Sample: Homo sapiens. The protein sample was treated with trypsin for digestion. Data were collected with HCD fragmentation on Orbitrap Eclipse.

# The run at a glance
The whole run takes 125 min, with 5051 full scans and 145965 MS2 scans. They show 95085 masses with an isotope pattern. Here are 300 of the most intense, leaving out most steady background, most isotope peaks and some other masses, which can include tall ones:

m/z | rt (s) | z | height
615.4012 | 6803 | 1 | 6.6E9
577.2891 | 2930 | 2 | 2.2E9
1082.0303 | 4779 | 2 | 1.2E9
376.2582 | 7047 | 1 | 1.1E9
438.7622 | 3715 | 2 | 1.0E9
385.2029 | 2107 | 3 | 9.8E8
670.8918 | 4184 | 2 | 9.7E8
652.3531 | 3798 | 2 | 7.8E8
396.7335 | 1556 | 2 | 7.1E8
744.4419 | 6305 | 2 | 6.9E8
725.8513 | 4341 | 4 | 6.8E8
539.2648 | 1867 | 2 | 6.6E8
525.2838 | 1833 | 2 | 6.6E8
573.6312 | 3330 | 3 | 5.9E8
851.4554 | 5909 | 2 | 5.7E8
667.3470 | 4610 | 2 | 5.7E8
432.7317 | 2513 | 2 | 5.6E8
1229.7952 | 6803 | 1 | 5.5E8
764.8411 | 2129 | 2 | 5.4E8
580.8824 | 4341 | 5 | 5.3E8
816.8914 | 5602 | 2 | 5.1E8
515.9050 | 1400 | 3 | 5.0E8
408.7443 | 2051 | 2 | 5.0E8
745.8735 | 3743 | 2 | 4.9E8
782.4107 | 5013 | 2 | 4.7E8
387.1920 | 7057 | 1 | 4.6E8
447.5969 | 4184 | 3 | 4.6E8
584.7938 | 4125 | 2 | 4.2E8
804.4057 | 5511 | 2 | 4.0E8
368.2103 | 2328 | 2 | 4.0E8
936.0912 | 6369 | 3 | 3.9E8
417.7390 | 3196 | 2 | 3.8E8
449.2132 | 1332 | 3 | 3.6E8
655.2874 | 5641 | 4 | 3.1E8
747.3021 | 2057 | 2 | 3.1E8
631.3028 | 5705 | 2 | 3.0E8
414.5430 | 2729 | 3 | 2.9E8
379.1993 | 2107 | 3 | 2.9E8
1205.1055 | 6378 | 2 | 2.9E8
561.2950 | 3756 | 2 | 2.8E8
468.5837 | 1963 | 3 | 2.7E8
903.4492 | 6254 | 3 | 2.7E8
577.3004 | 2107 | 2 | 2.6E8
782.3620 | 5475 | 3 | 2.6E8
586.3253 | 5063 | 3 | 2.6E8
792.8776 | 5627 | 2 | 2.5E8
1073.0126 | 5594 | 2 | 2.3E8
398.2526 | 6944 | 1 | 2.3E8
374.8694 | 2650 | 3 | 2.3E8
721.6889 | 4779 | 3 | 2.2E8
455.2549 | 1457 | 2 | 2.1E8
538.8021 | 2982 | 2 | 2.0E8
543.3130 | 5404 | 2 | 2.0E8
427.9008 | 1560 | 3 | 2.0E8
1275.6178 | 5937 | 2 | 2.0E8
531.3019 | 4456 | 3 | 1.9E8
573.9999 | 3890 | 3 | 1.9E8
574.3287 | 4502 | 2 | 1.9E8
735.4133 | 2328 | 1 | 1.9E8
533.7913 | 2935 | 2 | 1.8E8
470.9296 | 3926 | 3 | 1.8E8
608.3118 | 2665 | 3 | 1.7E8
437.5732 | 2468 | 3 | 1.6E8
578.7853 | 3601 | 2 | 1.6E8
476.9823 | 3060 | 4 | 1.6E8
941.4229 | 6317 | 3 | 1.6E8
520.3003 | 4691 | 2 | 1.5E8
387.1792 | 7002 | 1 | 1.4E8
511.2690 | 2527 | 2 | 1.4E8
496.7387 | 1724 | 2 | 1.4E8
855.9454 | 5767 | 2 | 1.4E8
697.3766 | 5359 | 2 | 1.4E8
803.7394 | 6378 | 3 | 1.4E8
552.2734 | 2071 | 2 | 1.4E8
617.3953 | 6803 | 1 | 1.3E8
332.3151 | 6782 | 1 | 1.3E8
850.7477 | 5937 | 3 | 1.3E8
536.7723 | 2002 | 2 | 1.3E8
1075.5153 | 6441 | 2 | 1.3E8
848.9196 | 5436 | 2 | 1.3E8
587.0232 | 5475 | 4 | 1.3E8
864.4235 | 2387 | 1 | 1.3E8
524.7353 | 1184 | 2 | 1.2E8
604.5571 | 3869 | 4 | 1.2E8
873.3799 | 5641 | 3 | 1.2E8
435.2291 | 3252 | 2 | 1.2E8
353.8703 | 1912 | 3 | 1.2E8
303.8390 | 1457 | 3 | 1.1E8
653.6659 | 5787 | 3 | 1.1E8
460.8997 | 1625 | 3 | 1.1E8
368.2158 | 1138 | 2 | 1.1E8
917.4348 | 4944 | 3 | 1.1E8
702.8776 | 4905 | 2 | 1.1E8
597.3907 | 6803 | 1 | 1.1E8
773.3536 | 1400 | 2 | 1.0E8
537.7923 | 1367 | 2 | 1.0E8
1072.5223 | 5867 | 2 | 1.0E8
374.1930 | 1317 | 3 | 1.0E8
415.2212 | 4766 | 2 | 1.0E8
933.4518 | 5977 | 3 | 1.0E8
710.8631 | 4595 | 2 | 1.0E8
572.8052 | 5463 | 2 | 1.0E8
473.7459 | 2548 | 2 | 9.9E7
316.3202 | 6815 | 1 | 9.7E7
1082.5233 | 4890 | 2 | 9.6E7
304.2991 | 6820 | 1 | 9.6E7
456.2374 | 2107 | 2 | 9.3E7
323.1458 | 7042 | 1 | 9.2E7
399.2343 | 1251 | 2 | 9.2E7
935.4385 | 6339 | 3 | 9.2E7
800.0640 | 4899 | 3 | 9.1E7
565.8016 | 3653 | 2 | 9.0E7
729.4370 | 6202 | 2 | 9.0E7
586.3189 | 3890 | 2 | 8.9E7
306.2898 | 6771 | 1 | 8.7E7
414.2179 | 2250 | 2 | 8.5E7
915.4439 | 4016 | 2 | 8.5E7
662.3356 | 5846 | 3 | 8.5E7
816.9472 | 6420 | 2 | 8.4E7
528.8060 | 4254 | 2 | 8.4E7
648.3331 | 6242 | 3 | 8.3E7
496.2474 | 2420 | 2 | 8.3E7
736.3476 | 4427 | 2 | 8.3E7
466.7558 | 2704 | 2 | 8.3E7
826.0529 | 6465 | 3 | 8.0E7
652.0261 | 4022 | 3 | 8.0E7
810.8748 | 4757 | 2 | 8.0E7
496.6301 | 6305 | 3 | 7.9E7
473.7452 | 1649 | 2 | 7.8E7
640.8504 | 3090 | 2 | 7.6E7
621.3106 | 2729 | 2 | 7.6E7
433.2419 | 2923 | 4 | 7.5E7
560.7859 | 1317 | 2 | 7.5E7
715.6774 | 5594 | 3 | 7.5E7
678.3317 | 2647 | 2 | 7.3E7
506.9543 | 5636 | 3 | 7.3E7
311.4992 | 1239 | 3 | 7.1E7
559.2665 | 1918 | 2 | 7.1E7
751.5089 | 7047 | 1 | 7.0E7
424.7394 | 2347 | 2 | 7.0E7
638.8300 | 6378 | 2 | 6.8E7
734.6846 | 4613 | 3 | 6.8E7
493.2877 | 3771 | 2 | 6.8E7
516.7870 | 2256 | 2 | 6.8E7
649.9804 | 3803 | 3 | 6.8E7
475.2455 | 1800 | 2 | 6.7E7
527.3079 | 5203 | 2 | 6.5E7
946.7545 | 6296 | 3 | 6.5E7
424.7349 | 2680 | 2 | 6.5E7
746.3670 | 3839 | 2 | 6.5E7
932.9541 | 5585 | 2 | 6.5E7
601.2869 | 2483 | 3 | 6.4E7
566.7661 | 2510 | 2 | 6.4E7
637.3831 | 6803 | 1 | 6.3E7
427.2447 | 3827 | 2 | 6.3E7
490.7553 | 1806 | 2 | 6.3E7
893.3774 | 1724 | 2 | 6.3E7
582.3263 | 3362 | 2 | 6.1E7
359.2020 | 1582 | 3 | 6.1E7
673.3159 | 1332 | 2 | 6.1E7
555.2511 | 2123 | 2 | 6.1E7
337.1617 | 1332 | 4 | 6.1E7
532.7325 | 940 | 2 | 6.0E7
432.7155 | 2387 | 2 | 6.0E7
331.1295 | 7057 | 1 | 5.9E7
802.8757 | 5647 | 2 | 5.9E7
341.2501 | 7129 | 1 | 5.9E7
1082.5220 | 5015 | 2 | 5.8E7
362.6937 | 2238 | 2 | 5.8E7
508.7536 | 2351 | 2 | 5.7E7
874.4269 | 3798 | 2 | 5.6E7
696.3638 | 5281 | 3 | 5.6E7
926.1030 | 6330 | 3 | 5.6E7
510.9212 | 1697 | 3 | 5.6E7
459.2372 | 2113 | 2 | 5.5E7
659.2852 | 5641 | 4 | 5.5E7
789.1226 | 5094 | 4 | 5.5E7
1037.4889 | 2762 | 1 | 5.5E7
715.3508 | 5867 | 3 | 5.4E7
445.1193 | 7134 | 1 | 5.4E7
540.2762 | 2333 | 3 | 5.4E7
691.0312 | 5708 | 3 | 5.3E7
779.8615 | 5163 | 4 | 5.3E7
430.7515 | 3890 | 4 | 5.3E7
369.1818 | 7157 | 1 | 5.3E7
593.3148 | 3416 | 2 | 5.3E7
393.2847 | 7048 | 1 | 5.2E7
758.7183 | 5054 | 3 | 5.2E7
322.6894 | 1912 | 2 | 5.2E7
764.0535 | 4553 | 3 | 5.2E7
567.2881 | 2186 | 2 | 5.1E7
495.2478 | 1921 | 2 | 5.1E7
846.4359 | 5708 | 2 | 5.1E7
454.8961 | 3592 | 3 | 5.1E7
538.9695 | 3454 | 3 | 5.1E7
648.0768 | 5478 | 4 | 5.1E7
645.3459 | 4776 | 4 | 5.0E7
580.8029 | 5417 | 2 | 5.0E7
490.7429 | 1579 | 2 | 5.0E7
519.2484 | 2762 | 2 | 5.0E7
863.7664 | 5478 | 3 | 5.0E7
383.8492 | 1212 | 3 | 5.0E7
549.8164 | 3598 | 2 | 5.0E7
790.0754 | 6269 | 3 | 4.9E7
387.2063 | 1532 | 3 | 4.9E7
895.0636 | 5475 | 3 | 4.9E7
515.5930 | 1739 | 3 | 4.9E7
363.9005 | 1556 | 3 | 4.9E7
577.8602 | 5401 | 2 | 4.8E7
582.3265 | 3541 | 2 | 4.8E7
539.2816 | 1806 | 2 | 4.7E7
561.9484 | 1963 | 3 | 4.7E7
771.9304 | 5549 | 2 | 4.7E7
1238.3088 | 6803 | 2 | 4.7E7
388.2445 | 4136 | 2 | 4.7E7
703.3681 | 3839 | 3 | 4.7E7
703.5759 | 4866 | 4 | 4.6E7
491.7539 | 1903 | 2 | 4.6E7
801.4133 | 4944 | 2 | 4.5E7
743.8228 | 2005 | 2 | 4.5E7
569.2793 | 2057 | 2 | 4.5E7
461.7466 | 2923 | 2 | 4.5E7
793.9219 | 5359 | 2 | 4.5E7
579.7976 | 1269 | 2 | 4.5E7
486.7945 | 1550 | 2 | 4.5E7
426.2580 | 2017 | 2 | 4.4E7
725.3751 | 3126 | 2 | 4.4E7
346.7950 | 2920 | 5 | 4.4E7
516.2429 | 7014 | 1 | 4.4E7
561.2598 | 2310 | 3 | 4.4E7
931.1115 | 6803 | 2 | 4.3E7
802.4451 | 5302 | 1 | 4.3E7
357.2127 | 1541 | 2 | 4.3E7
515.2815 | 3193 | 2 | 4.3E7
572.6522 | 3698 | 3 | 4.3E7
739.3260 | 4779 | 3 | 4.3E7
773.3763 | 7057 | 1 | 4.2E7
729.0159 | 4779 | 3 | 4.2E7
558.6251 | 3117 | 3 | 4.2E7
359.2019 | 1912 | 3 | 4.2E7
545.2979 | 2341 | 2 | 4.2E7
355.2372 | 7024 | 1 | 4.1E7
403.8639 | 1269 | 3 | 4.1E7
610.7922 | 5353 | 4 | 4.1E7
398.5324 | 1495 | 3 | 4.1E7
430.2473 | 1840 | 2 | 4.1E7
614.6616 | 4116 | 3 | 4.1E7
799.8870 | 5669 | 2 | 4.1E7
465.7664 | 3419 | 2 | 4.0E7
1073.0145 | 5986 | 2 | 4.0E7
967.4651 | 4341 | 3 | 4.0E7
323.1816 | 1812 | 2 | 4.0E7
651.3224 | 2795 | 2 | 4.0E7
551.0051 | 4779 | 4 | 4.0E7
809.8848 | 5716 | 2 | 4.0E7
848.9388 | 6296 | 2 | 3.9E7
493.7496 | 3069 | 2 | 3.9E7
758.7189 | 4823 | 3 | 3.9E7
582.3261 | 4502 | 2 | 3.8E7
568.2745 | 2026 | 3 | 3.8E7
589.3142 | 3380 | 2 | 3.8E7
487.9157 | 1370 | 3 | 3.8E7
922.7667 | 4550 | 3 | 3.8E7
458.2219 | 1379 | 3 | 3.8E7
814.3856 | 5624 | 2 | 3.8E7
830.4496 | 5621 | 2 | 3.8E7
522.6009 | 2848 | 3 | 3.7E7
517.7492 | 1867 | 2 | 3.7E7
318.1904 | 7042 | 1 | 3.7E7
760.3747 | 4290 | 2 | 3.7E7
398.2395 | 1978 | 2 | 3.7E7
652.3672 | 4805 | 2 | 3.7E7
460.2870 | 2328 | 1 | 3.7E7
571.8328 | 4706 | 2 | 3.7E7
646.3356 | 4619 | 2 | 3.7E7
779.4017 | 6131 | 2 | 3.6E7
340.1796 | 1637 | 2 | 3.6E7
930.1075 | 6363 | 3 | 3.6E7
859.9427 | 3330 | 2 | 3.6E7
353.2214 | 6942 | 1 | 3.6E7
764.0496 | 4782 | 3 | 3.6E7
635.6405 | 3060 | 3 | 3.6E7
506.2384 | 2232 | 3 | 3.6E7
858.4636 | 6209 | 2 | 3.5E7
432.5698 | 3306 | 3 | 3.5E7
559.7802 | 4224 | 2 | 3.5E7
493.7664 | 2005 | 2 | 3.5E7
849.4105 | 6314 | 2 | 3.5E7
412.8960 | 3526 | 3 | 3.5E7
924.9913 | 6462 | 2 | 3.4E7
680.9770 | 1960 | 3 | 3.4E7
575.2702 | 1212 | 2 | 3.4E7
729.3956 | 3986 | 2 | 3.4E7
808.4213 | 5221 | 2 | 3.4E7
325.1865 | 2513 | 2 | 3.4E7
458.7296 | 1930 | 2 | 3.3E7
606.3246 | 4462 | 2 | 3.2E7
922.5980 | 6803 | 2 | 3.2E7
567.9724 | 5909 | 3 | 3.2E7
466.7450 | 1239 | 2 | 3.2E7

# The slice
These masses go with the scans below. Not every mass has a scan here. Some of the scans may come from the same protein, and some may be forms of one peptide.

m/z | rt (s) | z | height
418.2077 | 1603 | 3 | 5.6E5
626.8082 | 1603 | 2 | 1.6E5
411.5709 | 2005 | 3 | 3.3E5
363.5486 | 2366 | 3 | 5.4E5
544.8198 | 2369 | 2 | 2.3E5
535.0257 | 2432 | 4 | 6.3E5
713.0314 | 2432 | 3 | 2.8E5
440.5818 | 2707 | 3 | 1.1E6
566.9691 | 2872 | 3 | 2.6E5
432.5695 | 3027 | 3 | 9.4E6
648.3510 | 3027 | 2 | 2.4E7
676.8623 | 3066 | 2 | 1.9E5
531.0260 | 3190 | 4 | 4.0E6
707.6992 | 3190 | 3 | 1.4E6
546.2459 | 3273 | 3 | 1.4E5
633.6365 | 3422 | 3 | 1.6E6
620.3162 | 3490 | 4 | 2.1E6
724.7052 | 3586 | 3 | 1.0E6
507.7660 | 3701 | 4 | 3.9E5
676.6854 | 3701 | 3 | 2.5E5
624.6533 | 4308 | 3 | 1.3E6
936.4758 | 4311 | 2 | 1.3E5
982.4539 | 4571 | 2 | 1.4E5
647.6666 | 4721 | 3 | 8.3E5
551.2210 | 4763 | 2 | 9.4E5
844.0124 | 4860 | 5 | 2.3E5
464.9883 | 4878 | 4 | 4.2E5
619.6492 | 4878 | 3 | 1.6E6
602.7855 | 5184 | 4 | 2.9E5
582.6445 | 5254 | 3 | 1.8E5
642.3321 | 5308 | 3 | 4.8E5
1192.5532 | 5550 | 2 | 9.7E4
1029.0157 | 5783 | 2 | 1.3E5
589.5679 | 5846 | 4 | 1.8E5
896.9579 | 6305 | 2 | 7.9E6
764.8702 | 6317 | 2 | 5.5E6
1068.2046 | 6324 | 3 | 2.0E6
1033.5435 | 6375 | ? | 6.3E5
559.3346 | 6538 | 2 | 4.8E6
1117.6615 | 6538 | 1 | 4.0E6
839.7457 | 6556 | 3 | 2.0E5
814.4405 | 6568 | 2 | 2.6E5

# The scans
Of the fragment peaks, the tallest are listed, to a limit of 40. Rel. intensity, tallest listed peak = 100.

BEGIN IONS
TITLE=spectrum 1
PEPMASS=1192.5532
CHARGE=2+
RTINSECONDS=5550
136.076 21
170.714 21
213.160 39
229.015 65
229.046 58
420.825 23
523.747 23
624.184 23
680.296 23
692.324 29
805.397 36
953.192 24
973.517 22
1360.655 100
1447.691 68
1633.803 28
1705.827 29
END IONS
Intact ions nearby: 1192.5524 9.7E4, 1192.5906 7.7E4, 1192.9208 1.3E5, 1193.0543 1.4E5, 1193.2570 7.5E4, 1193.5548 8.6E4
Identified fragments:
imm(Y)	136.076
b6	680.296
y7	692.324
y8	805.397
y13	1360.655
y14	1447.691
Match: GSIYC(cam)VAWSPC(cam)GQLLATGSNDK
Conf.: 60%
Other possibilities: n/a

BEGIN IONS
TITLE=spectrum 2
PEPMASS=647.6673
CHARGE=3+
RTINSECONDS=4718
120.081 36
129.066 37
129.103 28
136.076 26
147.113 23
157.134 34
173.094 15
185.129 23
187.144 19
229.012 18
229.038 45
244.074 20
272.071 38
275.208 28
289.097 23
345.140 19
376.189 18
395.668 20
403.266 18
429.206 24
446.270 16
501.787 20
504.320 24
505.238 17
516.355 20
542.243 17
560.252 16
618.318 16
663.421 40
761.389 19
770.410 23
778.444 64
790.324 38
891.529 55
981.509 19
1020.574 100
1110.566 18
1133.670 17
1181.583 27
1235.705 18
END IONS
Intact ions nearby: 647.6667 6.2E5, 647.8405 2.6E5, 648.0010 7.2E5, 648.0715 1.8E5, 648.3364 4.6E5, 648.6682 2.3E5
Identified fragments:
imm(F)	120.081
y1-H2O	129.103
y1	147.113
b2-NH3	272.071
y2	275.208
b2	289.097
internal IDF	376.189
y3	403.266
y7(2+)	446.270
y8-H2O(2+)	501.787
y4	516.355
b5-H2O	542.243
b5	560.252
y5	663.421
y13(2+)	770.410
y6	778.444
b7-H2O	790.324
y7	891.529
y8	1020.574
y9	1133.670
Match: QC(cam)IGTM(ox)TIEIDFLQKK
Conf.: 99%
Other possibilities: n/a

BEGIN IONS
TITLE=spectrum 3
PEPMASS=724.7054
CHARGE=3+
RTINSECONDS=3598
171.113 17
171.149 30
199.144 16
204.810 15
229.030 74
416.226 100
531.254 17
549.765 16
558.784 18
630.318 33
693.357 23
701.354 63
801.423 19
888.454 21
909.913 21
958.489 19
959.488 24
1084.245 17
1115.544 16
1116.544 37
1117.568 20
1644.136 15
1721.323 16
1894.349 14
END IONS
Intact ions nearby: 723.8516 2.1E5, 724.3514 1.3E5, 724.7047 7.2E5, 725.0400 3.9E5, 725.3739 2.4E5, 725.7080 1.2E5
Identified fragments:
internal AV	171.113
a2	171.149
b2	199.144
y4	416.226
y5	531.254
y6	630.318
y7	701.354
y10	958.489
b12	1115.544
Match: VVGTTFHGTGSAVASVAVDPSGR
Conf.: 90%
Other possibilities: n/a

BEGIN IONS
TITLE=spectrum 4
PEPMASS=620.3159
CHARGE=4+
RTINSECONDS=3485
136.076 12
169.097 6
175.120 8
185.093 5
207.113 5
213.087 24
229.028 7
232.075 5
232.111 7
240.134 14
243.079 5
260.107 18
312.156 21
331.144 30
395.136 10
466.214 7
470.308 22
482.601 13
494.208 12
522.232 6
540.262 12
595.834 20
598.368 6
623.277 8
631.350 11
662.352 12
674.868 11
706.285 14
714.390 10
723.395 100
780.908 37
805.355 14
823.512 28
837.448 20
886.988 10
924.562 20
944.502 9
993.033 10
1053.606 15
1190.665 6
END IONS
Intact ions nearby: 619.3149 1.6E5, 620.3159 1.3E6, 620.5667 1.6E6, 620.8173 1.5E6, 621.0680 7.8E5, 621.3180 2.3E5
Identified fragments:
imm(Y)	136.076
y1	175.120
internal PS	185.093
internal PD	213.087
internal C(cam)A	232.075
a2	232.111
b2	260.107
internal PDV	312.156
b3	331.144
internal C(cam)AY	395.136
a4	466.214
y4	470.308
y13(3+)	482.601
b4	494.208
internal PSAHE	522.232
internal PDVID	540.262
y10(2+)	595.834
y5	598.368
internal PSAHET	623.277
y11(2+)	631.350
y18(3+)	662.352
y12(2+)	674.868
b6	706.285
y13-H2O(2+)	714.390
y13(2+)	723.395
y14(2+)	780.908
b7	805.355
y7	823.512
y15(2+)	837.448
y16(2+)	886.988
y8	924.562
y17(2+)	944.502
y18(2+)	993.033
y9	1053.606
y10	1190.665
Match: VC(cam)AYPDVIDPSAHETPKQPVVR
Conf.: 99%
Other possibilities: n/a

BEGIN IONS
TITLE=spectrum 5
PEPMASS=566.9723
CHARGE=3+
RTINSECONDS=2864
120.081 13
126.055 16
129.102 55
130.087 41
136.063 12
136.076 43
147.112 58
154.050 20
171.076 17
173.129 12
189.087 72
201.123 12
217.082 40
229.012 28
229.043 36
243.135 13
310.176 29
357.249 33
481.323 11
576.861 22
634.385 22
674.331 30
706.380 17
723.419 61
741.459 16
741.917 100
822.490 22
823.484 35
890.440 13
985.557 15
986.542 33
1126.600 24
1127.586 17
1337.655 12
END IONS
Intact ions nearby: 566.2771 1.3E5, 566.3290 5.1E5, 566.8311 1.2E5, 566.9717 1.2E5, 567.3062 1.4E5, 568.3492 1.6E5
Identified fragments:
y1-H2O	129.102
y1-NH3	130.087
y1	147.112
a2	189.087
b2	217.082
y3	357.249
y10(2+)	576.861
y13(2+)	741.917
Match: SESENIQRPTSLPLK
Conf.: 90%
Other possibilities: n/a

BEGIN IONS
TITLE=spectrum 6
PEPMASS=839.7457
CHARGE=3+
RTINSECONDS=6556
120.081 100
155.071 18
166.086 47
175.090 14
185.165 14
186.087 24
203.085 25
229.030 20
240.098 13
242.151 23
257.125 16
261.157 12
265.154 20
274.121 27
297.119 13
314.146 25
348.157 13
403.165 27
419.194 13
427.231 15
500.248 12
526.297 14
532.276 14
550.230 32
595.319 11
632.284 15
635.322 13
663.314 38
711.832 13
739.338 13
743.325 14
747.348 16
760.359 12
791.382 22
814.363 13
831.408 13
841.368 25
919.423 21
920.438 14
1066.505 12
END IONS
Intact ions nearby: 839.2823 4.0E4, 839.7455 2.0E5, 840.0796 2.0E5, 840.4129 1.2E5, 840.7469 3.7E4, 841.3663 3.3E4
Identified fragments:
imm(F)	120.081
y1	166.086
a2	175.090
internal GQ	186.087
b2	203.085
internal IQ	242.151
internal QQ	257.125
internal FI	261.157
y2	265.154
b3	274.121
internal NQA	314.146
internal AEF	348.157
b4	403.165
internal AAEF	419.194
internal GQQL	427.231
b5	550.230
a6	635.322
b6	663.314
b7	791.382
b8	919.423
b9	1066.505
Match: MAAEFIQQFNNQAFSVGQQLVF
Conf.: 90%
Other possibilities: n/a

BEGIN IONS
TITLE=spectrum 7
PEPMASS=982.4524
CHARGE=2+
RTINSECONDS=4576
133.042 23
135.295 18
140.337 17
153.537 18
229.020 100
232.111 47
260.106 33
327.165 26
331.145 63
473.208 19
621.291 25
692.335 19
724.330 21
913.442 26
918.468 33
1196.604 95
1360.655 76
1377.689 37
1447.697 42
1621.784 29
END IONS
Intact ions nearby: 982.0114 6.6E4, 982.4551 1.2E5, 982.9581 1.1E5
Identified fragments:
a1	133.042
a2	232.111
b2	260.106
b3	331.145
y6	621.291
y7	692.335
y13	1360.655
y14	1447.697
Match: C(cam)VAWSPC(cam)GQLLATGSNDK
Conf.: 90%
Other possibilities: n/a

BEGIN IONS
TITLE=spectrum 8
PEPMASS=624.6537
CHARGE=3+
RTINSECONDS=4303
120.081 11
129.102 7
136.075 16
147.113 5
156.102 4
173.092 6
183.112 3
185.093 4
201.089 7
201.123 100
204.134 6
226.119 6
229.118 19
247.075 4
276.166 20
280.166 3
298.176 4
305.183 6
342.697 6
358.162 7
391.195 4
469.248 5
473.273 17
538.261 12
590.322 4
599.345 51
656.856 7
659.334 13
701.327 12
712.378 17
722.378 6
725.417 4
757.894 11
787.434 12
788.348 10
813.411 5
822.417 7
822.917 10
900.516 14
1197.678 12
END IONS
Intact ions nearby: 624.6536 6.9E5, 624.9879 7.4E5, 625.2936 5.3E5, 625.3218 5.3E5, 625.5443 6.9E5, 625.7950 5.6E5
Identified fragments:
y1-H2O	129.102
y1	147.113
internal AT	173.092
internal PS	185.093
a2	201.123
y2	204.134
b2	229.118
internal MD	247.075
internal PSI-H2O	280.166
internal PSI	298.176
y3	305.183
b3	358.162
y5	473.273
y12(2+)	599.345
y13(2+)	656.856
y7	659.334
y14(2+)	722.378
y15(2+)	757.894
y8	787.434
y16-H2O(2+)	813.411
y16(2+)	822.417
y16(2+) M+1	822.917
y9	900.516
y12	1197.678
Match: DIEAMDPSILKGEPATGK
Conf.: 99%
Other possibilities: n/a

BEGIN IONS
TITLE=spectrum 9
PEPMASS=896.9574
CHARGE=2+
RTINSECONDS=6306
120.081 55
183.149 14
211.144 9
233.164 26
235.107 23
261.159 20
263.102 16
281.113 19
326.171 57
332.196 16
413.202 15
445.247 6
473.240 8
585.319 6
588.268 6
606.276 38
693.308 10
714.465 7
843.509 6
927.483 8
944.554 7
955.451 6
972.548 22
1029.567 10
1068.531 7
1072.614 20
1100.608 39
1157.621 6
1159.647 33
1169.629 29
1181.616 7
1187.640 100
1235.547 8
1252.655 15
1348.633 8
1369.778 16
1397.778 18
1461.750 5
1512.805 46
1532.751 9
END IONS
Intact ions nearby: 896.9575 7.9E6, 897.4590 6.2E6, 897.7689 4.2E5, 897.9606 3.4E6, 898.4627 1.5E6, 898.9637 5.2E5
Identified fragments:
imm(F)	120.081
internal PL-CO	183.149
internal PL	211.144
a2	233.164
b2	261.159
y2-H2O	263.102
y2	281.113
internal PLD	326.171
b3	332.196
internal SPLD	413.202
internal PLDF	473.240
b11-H2O(2+)	585.319
y5-H2O	588.268
y5	606.276
y6	693.308
b6	714.465
b7	843.509
a8	944.554
b8	972.548
b9	1029.567
a10	1072.614
b10	1100.608
a11	1159.647
b11-H2O	1169.629
b11	1187.640
y11	1235.547
y12	1348.633
a13	1369.778
b13	1397.778
b14	1512.805
y14	1532.751
Match: FLALLREEGASPLDFD
Conf.: 99%
Other possibilities: n/a

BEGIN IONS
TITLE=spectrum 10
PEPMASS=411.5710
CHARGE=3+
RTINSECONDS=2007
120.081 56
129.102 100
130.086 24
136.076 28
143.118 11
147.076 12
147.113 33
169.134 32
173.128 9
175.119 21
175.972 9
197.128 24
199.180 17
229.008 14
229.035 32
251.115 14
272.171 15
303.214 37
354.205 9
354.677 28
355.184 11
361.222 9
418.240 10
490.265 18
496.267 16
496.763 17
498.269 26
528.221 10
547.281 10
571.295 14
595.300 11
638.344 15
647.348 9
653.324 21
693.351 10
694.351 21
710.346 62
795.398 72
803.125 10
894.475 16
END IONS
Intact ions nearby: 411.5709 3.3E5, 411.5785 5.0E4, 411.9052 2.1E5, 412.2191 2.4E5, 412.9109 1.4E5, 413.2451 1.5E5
Identified fragments:
imm(F)	120.081
y1	175.119
y2	303.214
y3	418.240
y8(2+)	496.267
y4	547.281
y5	694.351
y6	795.398
y7	894.475
Match: KLPVTFEDKR
Conf.: 99%
Other possibilities: n/a

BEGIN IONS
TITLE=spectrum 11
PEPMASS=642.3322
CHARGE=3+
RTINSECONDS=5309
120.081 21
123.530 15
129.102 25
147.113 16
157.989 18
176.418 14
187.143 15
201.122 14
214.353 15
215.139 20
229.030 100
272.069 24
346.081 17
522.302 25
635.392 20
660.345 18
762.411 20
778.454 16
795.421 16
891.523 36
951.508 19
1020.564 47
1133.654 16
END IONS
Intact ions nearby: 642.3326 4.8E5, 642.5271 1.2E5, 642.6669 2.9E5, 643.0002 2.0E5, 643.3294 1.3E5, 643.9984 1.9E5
Against scan 2, the neutral mass is about 16.01 Da lighter. The peaks in common include scan 2's y1, y6, y7, y8 and y9. Moved by the same mass, divided by the ion's charge: scan 2's y13(2+) to 762.411.
Identified fragments:
imm(F)	120.081
y1-H2O	129.102
y1	147.113
b2-NH3	272.069
y13(2+)	762.411
y6	778.454
y7	891.523
y8	1020.564
y9	1133.654
Match: QC(cam)IGTMTIEIDFLQKK
Conf.: 90%
Other possibilities: n/a

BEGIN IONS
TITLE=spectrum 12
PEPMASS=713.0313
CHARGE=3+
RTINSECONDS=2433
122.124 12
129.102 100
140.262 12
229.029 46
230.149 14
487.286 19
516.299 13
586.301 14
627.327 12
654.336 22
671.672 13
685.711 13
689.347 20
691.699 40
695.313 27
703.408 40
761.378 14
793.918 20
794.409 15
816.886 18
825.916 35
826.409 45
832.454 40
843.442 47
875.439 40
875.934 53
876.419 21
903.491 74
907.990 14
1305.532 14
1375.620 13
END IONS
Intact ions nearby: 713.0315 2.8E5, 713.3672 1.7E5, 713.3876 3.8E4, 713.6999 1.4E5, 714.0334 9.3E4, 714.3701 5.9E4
Identified fragments:
b5	487.286
y9(2+)	516.299
y11(2+)	654.336
precursor-CH4SO(3+)	691.699
y6	703.408
y13(2+)	761.378
y14-H2O(2+)	816.886
y14(2+)	825.916
y7	832.454
y15-CH4SO(2+)	843.442
y15(2+)	875.439
y15(2+) M+1	875.934
y8	903.491
Match: ASTKVEVDM(ox)EKAESLQVTR
Conf.: 90%
Other possibilities: n/a

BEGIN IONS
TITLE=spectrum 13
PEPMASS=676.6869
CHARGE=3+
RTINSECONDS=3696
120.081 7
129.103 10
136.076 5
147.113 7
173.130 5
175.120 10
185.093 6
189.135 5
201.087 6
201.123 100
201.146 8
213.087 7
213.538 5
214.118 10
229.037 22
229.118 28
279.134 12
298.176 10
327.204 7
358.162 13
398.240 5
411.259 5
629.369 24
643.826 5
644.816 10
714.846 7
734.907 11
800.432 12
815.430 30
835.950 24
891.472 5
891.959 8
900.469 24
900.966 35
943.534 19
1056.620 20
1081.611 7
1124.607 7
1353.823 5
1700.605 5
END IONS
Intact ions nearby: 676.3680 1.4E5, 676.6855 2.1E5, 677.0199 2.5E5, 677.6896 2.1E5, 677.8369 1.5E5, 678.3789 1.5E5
Relative to scan 8, the neutral mass is about 156.10 Da heavier. Shared peaks include that scan's b2 and b3. Moved by the same mass, divided by the ion's charge: that scan's y5 to 629.369 (y6 here), y7 to 815.430 (y8 here), y8 to 943.534 (y9 here), y9 to 1056.620 (y10 here), y13(2+) to 734.907 (y14(2+) here).
Identified fragments:
y1	175.120
internal PS	185.093
internal EA	201.087
a2	201.123
internal DP	213.087
b2	229.118
internal PSI	298.176
b3	358.162
internal PSIL	411.259
y6	629.369
y14(2+)	734.907
y15(2+)	800.432
y8	815.430
y16(2+)	835.950
y17-H2O(2+)	891.472
y17-NH3(2+)	891.959
y17(2+)	900.469
y17(2+) M+1	900.966
y9	943.534
y10	1056.620
Match: DIEAMDPSILKGEPATGKR
Conf.: 99%
Other possibilities: n/a

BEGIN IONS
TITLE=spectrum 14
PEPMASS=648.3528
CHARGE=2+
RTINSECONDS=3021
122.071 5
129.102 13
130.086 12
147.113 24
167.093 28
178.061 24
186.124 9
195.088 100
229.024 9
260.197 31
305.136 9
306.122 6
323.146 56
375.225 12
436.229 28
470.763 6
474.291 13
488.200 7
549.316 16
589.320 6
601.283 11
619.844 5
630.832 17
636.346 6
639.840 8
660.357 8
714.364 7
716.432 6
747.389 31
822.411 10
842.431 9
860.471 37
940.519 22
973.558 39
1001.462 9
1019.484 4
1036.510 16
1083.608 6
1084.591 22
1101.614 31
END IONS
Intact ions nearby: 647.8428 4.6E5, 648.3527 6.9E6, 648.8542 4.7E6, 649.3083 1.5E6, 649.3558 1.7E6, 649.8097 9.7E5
Identified fragments:
y1-H2O	129.102
y1-NH3	130.086
y1	147.113
a2	167.093
b2	195.088
y2	260.197
b3-H2O	305.136
b3-NH3	306.122
b3	323.146
y3	375.225
b4	436.229
y4	474.291
b5	549.316
y5	589.320
y11(2+)	619.844
b6	636.346
precursor-NH3(2+)	639.840
y6	660.357
y7	747.389
b8	822.411
y8	860.471
y9	973.558
b10-NH3	1019.484
b10	1036.510
y10-H2O	1083.608
y10-NH3	1084.591
y10	1101.614
Match: GHQLLSADVDIK
Conf.: 99%
Other possibilities: n/a

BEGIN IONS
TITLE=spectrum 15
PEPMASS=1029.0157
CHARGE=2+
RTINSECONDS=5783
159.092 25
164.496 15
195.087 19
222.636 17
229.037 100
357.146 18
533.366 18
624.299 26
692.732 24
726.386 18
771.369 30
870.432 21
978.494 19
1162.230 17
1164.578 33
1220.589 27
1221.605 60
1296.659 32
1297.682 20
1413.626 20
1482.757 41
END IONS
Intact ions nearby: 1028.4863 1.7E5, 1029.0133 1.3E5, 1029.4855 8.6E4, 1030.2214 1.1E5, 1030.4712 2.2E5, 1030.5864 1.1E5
Identified fragments:
b3	357.146
y5	624.299
y6	771.369
y7	870.432
y11	1296.659
y13	1482.757
Match: NNQAFSVGQQLVFSFNEK
Conf.: 90%
Other possibilities: n/a

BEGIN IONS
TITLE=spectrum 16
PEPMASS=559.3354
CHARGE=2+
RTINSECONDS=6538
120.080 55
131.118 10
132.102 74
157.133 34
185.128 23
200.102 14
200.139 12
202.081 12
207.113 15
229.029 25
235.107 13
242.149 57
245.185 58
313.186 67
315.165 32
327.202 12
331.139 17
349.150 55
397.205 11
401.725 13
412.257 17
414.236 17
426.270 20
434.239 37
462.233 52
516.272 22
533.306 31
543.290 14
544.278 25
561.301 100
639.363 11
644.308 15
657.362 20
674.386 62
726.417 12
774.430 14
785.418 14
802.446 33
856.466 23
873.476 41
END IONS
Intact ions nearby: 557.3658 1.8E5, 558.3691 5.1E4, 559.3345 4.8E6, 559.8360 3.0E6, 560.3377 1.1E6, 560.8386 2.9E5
Identified fragments:
imm(F)	120.080
y1	132.102
internal AL-CO	157.133
internal AL	185.128
internal QA	200.102
internal SN	202.081
a2	207.113
b2	235.107
internal LQ	242.149
y2	245.185
internal LQA	313.186
internal SNL	315.165
internal NLV	327.202
b3-H2O	331.139
b3	349.150
internal VLQA	412.257
internal SNLV	414.236
y4-H2O	426.270
a4	434.239
b4	462.233
a5	533.306
b5-H2O	543.290
b5-NH3	544.278
b5	561.301
b6-NH3	657.362
b6	674.386
b7-NH3	785.418
b7	802.446
b8	873.476
Match: FSNLVLQALL
Conf.: 99%
Other possibilities: n/a

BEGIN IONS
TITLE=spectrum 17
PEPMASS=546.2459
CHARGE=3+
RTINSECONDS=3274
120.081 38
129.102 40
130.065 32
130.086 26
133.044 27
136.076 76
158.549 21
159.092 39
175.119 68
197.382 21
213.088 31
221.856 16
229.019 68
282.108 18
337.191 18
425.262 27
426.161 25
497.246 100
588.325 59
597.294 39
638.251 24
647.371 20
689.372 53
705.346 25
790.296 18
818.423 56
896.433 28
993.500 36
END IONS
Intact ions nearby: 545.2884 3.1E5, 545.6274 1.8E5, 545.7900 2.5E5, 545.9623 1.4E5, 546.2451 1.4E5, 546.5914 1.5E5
Identified fragments:
imm(Y)	136.076
y1	175.119
internal PD	213.088
y3	425.262
b4-H2O	426.161
y4	588.325
y5	689.372
y6	818.423
Match: QGEEPDYETYLHR
Conf.: 99%
Other possibilities: n/a

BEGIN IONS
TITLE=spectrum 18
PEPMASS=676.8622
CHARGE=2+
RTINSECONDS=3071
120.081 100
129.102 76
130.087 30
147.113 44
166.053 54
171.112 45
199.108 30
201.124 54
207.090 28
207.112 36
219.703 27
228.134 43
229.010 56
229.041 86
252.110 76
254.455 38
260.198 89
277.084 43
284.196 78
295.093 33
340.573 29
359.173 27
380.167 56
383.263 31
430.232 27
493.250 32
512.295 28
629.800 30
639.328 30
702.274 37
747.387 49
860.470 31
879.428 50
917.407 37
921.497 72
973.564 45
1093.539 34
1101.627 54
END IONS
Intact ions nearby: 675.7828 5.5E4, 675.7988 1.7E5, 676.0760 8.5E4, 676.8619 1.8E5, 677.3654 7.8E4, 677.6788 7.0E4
Compared with scan 14, the neutral mass is about 57.02 Da heavier. The peaks in common include scan 14's y1, y2, y7, y8, y9 and y10. Moved by the same mass: that scan's b2 to 252.110, b3 to 380.167, b4 to 493.250, b8 to 879.428, b10 to 1093.539.
Identified fragments:
y1-H2O	129.102
y1-NH3	130.087
y1	147.113
b2	252.110
y2	260.198
b3	380.167
b4	493.250
y7	747.387
y8	860.470
b8	879.428
y9	973.564
b10	1093.539
y10	1101.627
Match: (cam)-GHQLLSADVDIK
Conf.: 55%
Other possibilities: GH(cam)QLLSADVDIK - 15%

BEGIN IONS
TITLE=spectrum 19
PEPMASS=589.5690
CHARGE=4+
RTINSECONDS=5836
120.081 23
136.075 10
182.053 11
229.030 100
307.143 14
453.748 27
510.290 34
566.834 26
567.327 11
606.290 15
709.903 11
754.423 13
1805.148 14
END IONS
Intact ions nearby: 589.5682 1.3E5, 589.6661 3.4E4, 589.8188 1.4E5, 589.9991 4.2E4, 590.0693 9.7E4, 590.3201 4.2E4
Identified fragments:
imm(F)	120.081
y2	307.143
b9(2+)	453.748
b10(2+)	510.290
b11(2+)	566.834
y5	606.290
b14(2+)	754.423
Match: RLGANSGLHIIIFDEIDAIC(cam)K
Conf.: 90%
Other possibilities: n/a

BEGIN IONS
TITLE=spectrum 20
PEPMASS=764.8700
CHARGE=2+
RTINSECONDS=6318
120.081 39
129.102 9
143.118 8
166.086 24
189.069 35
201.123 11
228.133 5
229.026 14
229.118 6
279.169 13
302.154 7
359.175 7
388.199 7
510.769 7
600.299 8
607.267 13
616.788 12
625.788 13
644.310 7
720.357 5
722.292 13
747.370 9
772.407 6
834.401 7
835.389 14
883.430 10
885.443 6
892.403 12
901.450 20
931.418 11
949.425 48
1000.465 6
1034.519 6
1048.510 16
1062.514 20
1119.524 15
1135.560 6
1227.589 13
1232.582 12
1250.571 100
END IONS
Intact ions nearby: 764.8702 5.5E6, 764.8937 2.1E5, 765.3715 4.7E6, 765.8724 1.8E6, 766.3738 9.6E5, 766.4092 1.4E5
Identified fragments:
imm(F)	120.081
y1	166.086
b2	189.069
internal LD-CO	201.123
internal GIG	228.133
internal LD	229.118
y2	279.169
b3	302.154
b4	359.175
b12-H2O(2+)	616.788
b12(2+)	625.788
b7	644.310
b8	772.407
b9-H2O	883.430
y7	885.443
b9	901.450
y8	1000.465
b10	1048.510
b11	1135.560
y11	1227.589
b12-H2O	1232.582
b12	1250.571
Match: MGIGGLDKEFSDIF
Conf.: 99%
Other possibilities: n/a

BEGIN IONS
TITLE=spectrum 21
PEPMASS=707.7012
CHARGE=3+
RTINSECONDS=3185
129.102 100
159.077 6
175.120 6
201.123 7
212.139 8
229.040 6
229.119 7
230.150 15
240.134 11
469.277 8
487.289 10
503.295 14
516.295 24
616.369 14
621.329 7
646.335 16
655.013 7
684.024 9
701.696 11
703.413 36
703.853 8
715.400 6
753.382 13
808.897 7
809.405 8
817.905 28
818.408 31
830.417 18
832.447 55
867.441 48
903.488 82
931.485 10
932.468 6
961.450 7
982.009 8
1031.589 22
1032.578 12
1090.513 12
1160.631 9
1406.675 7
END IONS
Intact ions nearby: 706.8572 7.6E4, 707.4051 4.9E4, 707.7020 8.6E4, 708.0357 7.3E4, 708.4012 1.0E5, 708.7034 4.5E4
Relative to scan 12, this peptide measures about 15.99 Da lighter. The peaks in common include that scan's b5, y6, y7, y8 and y9(2+). Shifted by that mass, divided by the ion's charge: scan 12's y11(2+) to 646.335, y13(2+) to 753.382, y14(2+) to 817.905, y15(2+) to 867.441.
Identified fragments:
b2	159.077
y1	175.120
internal SL	201.123
internal TK-H2O	212.139
internal VE	229.119
internal TK	230.150
b5-H2O	469.277
b5	487.289
y4	503.295
y9(2+)	516.295
y5	616.369
y16(3+)	621.329
y11(2+)	646.335
y17(3+)	655.013
y18(3+)	684.024
precursor-H2O(3+)	701.696
y6	703.413
y12(2+)	703.853
b7	715.400
y13(2+)	753.382
y14-H2O(2+)	808.897
y14-NH3(2+)	809.405
y14(2+)	817.905
y14(2+) M+1	818.408
b8	830.417
y7	832.447
y15(2+)	867.441
y8	903.488
y16(2+)	931.485
b9	961.450
y17(2+)	982.009
y9	1031.589
b10	1090.513
y10	1160.631
y12	1406.675
Match: ASTKVEVDMEKAESLQVTR
Conf.: 99%
Other possibilities: n/a

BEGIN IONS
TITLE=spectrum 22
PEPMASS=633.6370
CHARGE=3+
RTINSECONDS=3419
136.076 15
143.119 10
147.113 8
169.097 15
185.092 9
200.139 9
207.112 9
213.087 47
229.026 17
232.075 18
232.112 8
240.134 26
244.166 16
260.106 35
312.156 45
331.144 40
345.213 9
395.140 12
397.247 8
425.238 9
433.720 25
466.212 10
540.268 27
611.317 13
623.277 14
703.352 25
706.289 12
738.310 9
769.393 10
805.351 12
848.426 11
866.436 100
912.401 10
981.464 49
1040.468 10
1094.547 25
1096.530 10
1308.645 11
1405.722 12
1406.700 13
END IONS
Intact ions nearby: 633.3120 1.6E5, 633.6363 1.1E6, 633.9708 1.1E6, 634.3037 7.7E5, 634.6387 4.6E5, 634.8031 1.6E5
Compared with scan 4, the neutral mass is about 579.35 Da lighter. Shared peaks include that scan's b2, b3, b6 and b7. Moved by the same mass, divided by the ion's charge: that scan's y7 to 244.166 (y2 here), y8 to 345.213 (y3 here), y10 to 611.317 (y5 here), y13(2+) to 433.720 (y8(2+) here), y18(2+) to 703.352 (y13(2+) here).
Identified fragments:
imm(Y)	136.076
y1	147.113
internal PS	185.092
internal PD	213.087
internal C(cam)A	232.075
a2	232.112
y2	244.166
b2	260.106
internal PDV	312.156
b3	331.144
y3	345.213
internal C(cam)AY	395.140
internal PDVI	425.238
y8(2+)	433.720
internal PDVID	540.268
y5	611.317
internal PSAHET	623.277
y13(2+)	703.352
b6	706.289
y7	769.393
b7	805.351
y8-H2O	848.426
y8	866.436
y9	981.464
y10	1094.547
y12	1308.645
Match: VC(cam)AYPDVIDPSAHETPK
Conf.: 99%
Other possibilities: n/a

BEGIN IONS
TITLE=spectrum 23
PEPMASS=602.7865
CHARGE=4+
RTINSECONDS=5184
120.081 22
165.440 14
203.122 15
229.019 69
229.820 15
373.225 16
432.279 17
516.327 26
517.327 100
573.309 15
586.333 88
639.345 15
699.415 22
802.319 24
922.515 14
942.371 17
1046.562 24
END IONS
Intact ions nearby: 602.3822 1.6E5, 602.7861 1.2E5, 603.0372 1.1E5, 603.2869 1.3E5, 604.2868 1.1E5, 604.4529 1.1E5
Identified fragments:
imm(F)	120.081
y5	586.333
y6	699.415
b6	802.319
y9	1046.562
Match: VHC(cam)FEEAC(cam)VMVAEFIPADRK
Conf.: 90%
Other possibilities: n/a

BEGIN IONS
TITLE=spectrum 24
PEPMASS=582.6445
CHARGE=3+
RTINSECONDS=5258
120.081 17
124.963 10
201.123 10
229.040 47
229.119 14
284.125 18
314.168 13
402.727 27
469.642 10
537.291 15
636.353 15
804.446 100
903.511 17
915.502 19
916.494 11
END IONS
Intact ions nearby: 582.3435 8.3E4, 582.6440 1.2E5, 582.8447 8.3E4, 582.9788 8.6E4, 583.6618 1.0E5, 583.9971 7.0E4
Identified fragments:
internal DL-CO	201.123
internal DL	229.119
b3-H2O	284.125
internal LAE	314.168
y8(2+)	402.727
y5	537.291
y6	636.353
y8	804.446
y9	903.511
Match: DSVDLAELVPAVGAHPR
Conf.: 90%
Other possibilities: n/a

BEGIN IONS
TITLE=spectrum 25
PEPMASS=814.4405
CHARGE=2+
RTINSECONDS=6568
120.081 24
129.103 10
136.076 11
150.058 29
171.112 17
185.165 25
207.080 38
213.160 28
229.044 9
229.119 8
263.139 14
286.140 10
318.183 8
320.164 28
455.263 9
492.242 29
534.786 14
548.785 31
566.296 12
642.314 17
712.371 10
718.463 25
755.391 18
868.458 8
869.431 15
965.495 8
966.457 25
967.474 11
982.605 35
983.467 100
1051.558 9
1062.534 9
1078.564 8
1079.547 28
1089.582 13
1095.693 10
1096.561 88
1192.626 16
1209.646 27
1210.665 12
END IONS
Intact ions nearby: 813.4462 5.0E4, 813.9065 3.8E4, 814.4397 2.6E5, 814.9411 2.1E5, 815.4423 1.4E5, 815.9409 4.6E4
Identified fragments:
y1	150.058
internal IG	171.112
internal LV-CO	185.165
y2	207.080
internal LV	213.160
b2	229.119
b3	286.140
y3	320.164
internal LNNI	455.263
b6	642.314
b7	755.391
b8	869.431
b9-NH3	966.457
b10-NH3	1079.547
b10	1096.561
b11-NH3	1192.626
b11	1209.646
Match: IDGVEQLNNILVIGM
Conf.: 99%
Other possibilities: n/a

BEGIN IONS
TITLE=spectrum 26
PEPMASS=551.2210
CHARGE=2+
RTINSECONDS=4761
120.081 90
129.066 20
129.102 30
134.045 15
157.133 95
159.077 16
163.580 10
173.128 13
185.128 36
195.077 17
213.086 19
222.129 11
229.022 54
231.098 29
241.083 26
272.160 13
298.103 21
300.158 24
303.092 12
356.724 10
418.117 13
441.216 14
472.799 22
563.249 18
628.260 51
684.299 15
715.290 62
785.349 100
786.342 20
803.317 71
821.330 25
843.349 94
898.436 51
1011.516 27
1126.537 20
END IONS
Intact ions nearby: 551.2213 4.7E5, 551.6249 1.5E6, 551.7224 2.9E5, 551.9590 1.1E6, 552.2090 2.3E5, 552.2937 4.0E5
Identified fragments:
imm(F)	120.081
internal GA	129.066
y1	134.045
internal AS	159.077
a2	231.098
b2-H2O	241.083
b3-H2O	298.103
y3	418.117
y5	628.260
y6	715.290
b8-H2O	803.317
b8	821.330
y8	843.349
Match: EEGASPLDFD with a sodium ion in place of a proton (+21.982 Da); the site is not settled
Conf.: 90%
Other possibilities: n/a

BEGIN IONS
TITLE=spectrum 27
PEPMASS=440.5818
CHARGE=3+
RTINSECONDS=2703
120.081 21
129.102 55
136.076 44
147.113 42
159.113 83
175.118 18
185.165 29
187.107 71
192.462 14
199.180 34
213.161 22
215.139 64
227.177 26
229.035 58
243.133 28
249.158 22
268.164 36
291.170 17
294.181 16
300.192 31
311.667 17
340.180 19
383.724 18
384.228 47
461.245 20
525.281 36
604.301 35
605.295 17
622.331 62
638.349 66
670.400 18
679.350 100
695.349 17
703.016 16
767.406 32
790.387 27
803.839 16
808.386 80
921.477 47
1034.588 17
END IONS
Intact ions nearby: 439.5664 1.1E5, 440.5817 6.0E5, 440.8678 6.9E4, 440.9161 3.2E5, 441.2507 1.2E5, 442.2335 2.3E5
Identified fragments:
y1-H2O	129.102
y1	147.113
a2	159.113
internal VL-CO	185.165
b2	187.107
internal LL-CO	199.180
internal VL	213.161
internal LE-CO	215.139
internal LL	227.177
internal LE	243.133
b3-H2O	268.164
y3	291.170
internal SVL	300.192
y6(2+)	311.667
y7(2+)	340.180
y9(2+)	461.245
y5	525.281
y6-NH3	605.295
y6	622.331
y7	679.350
y8-H2O	790.387
y8	808.386
y9	921.477
Match: VSVLLEGPPHSGK
Conf.: 99%
Other possibilities: n/a

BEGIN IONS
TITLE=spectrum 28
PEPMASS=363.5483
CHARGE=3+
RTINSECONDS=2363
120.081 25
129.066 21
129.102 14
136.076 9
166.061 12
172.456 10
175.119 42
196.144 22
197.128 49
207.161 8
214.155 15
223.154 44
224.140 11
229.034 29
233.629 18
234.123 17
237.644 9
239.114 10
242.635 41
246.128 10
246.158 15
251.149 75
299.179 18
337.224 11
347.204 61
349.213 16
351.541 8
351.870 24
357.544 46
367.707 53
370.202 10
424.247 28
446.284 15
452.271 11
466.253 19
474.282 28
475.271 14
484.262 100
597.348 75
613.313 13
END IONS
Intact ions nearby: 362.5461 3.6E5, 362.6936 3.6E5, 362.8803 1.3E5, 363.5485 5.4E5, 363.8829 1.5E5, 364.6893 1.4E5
Identified fragments:
y1	175.119
a2	214.155
internal LH-CO	223.154
b2-H2O	224.140
y4-H2O(2+)	233.629
y4-NH3(2+)	234.123
b4-H2O(2+)	237.644
internal HT	239.114
y4(2+)	242.635
y2	246.158
internal LH	251.149
y5(2+)	299.179
b3-H2O	337.224
y3	347.204
precursor-H2O(3+)	357.544
y6(2+)	367.707
y7(2+)	424.247
y4-H2O	466.253
b4-H2O	474.282
b4-NH3	475.271
y4	484.262
y5	597.348
Match: QILHIHTAR
Conf.: 99%
Other possibilities: n/a

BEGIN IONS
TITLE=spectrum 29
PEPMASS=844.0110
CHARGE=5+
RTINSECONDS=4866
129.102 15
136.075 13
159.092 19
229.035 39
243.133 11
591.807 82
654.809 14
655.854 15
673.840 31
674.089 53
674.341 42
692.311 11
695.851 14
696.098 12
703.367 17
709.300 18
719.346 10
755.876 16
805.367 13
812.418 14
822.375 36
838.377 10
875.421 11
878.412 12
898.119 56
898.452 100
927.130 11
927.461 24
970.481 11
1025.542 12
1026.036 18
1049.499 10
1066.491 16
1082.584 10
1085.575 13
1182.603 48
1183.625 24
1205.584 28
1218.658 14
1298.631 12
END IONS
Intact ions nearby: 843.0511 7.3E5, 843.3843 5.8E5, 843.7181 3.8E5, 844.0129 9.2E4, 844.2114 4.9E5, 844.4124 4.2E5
Identified fragments:
internal LE	243.133
y12(2+)	591.807
b12(2+)	654.809
y13(2+)	655.854
y7	703.367
b7	709.300
b13(2+)	719.346
y24(3+)	812.418
b8	822.375
y9	875.421
y26(3+)	898.119
y26(3+) M+1	898.452
y27(3+)	927.130
y27(3+) M+1	927.461
y10-H2O	970.481
y20(2+)	1025.542
y20(2+) M+1	1026.036
b10	1066.491
y11	1085.575
y12	1182.603
Match: N(deam)PGSTNHIPFLEESPC(cam)GSQISSEHSVIKPPLGDSPGSLSR
Conf.: 50%
Other possibilities: NPGSTN(deam)HIPFLEESPC(cam)GSQISSEHSVIKPPLGDSPGSLSR - 35%

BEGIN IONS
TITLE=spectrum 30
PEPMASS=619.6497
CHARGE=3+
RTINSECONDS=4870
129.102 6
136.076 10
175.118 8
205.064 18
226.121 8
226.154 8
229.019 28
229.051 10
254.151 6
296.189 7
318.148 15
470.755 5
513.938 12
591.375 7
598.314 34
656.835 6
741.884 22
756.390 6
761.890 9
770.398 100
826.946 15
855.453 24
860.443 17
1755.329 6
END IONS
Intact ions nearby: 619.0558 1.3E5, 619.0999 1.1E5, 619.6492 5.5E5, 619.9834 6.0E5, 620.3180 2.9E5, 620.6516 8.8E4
Identified fragments:
y1	175.118
b2	205.064
b3-CH4SO	254.151
y4(2+)	296.189
b3	318.148
y7(2+)	470.755
y13(3+)	513.938
y4	591.375
precursor-CH4SO(3+)	598.314
y10(2+)	656.835
y12(2+)	741.884
y13-NH3(2+)	761.890
y13(2+)	770.398
y14(2+)	826.946
y15(2+)	855.453
Match: M(ox)GIGGLDKEFSDIFRR
Conf.: 99%
Other possibilities: n/a

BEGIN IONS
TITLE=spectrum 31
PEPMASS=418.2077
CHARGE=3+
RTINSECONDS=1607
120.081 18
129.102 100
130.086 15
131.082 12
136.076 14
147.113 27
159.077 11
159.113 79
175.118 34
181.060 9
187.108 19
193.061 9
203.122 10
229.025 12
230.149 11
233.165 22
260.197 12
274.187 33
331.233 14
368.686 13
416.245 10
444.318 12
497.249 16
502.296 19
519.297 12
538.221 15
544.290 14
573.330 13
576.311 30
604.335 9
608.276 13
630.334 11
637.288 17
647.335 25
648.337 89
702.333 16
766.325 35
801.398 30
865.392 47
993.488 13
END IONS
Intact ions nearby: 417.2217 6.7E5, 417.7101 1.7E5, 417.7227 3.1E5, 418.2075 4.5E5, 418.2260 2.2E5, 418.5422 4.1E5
Identified fragments:
y1-H2O	129.102
y1-NH3	130.086
a2	131.082
y1	147.113
b2	159.077
y8(2+)	497.249
y4	538.221
y5	637.288
y6-CH4SO	702.333
y6	766.325
y7-CH4SO	801.398
y7	865.392
y8	993.488
Match: ASTKVEVDM(ox)EK
Conf.: 99%
Other possibilities: n/a

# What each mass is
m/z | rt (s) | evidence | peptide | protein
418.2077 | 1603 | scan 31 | ASTKVEVDM(ox)EK | NSF
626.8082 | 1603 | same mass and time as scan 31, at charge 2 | ASTKVEVDM(ox)EK | NSF
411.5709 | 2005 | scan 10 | KLPVTFEDKR | ITSN2
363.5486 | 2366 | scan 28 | QILHIHTAR | NSF
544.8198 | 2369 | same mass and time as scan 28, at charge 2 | QILHIHTAR | NSF
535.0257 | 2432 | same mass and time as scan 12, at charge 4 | ASTKVEVDM(ox)EKAESLQVTR | NSF
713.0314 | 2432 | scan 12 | ASTKVEVDM(ox)EKAESLQVTR | NSF
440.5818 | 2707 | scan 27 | VSVLLEGPPHSGK | NSF
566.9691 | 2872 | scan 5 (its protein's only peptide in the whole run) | SESENIQRPTSLPLK | PDE4D (rests on one peptide)
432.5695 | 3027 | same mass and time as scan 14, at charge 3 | GHQLLSADVDIK | NSF
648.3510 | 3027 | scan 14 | GHQLLSADVDIK | NSF
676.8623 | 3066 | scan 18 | (cam)-GHQLLSADVDIK (uncertain) | NSF, if the peptide is right
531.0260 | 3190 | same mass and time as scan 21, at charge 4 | ASTKVEVDMEKAESLQVTR | NSF
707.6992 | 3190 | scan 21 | ASTKVEVDMEKAESLQVTR | NSF
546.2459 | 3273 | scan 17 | QGEEPDYETYLHR | DDX25
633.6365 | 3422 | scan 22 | VC(cam)AYPDVIDPSAHETPK | WDR47
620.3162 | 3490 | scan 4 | VC(cam)AYPDVIDPSAHETPKQPVVR | WDR47
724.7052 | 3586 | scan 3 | VVGTTFHGTGSAVASVAVDPSGR | WDR47
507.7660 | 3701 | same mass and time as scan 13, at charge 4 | DIEAMDPSILKGEPATGKR | NSF
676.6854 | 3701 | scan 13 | DIEAMDPSILKGEPATGKR | NSF
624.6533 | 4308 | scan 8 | DIEAMDPSILKGEPATGK | NSF
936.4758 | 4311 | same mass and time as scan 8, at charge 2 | DIEAMDPSILKGEPATGK | NSF
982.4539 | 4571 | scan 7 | C(cam)VAWSPC(cam)GQLLATGSNDK | WDR47
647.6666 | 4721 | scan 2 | QC(cam)IGTM(ox)TIEIDFLQKK | NSF
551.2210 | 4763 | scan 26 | EEGASPLDFD + a sodium ion in place of a proton (+21.982 Da) (site open) | NSF
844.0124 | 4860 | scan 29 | N(deam)PGSTNHIPFLEESPC(cam)GSQISSEHSVIKPPLGDSPGSLSR (site uncertain) | WDR47
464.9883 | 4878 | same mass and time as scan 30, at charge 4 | M(ox)GIGGLDKEFSDIFRR | NSF
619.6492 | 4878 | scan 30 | M(ox)GIGGLDKEFSDIFRR | NSF
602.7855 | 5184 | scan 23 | VHC(cam)FEEAC(cam)VMVAEFIPADRK | WDR47
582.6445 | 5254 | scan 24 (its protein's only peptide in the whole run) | DSVDLAELVPAVGAHPR | CACNA1I (rests on one peptide)
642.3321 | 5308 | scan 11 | QC(cam)IGTMTIEIDFLQKK | NSF
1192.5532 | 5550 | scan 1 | GSIYC(cam)VAWSPC(cam)GQLLATGSNDK (uncertain) | WDR47, if the peptide is right
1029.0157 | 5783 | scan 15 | NNQAFSVGQQLVFSFNEK | NSF
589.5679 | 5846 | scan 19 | RLGANSGLHIIIFDEIDAIC(cam)K | NSF
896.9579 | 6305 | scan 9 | FLALLREEGASPLDFD | NSF
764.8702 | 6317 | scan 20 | MGIGGLDKEFSDIF | NSF
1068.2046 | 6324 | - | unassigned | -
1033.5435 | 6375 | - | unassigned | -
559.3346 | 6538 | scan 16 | FSNLVLQALL | NSF
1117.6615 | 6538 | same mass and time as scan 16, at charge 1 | FSNLVLQALL | NSF
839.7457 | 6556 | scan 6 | MAAEFIQQFNNQAFSVGQQLVF | NSF
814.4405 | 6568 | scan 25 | IDGVEQLNNILVIGM | NSF

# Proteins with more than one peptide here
- Scans 2, 6, 8, 9, 11, 12, 13, 14, 15, 16, 19, 20, 21, 25, 26, 27, 28, 30 and 31: 17 peptides of Vesicle-fusing ATPase (NSF, P46459). These scans cover residues 90-105, 117-143, 151-169, 218-233, 315-335, 358-372, 405-413, 416-427, 459-477, 537-549, 618-627 and 729-744 of its 744 residues. Scan 18 may belong here too.
- Scans 3, 4, 7, 22, 23 and 29: 6 peptides of WD repeat-containing protein 47 (WDR47, O94967). These scans cover residues 162-181, 545-584, 632-653, 666-683 and 791-813 of its 919 residues. Scan 1 may belong here too.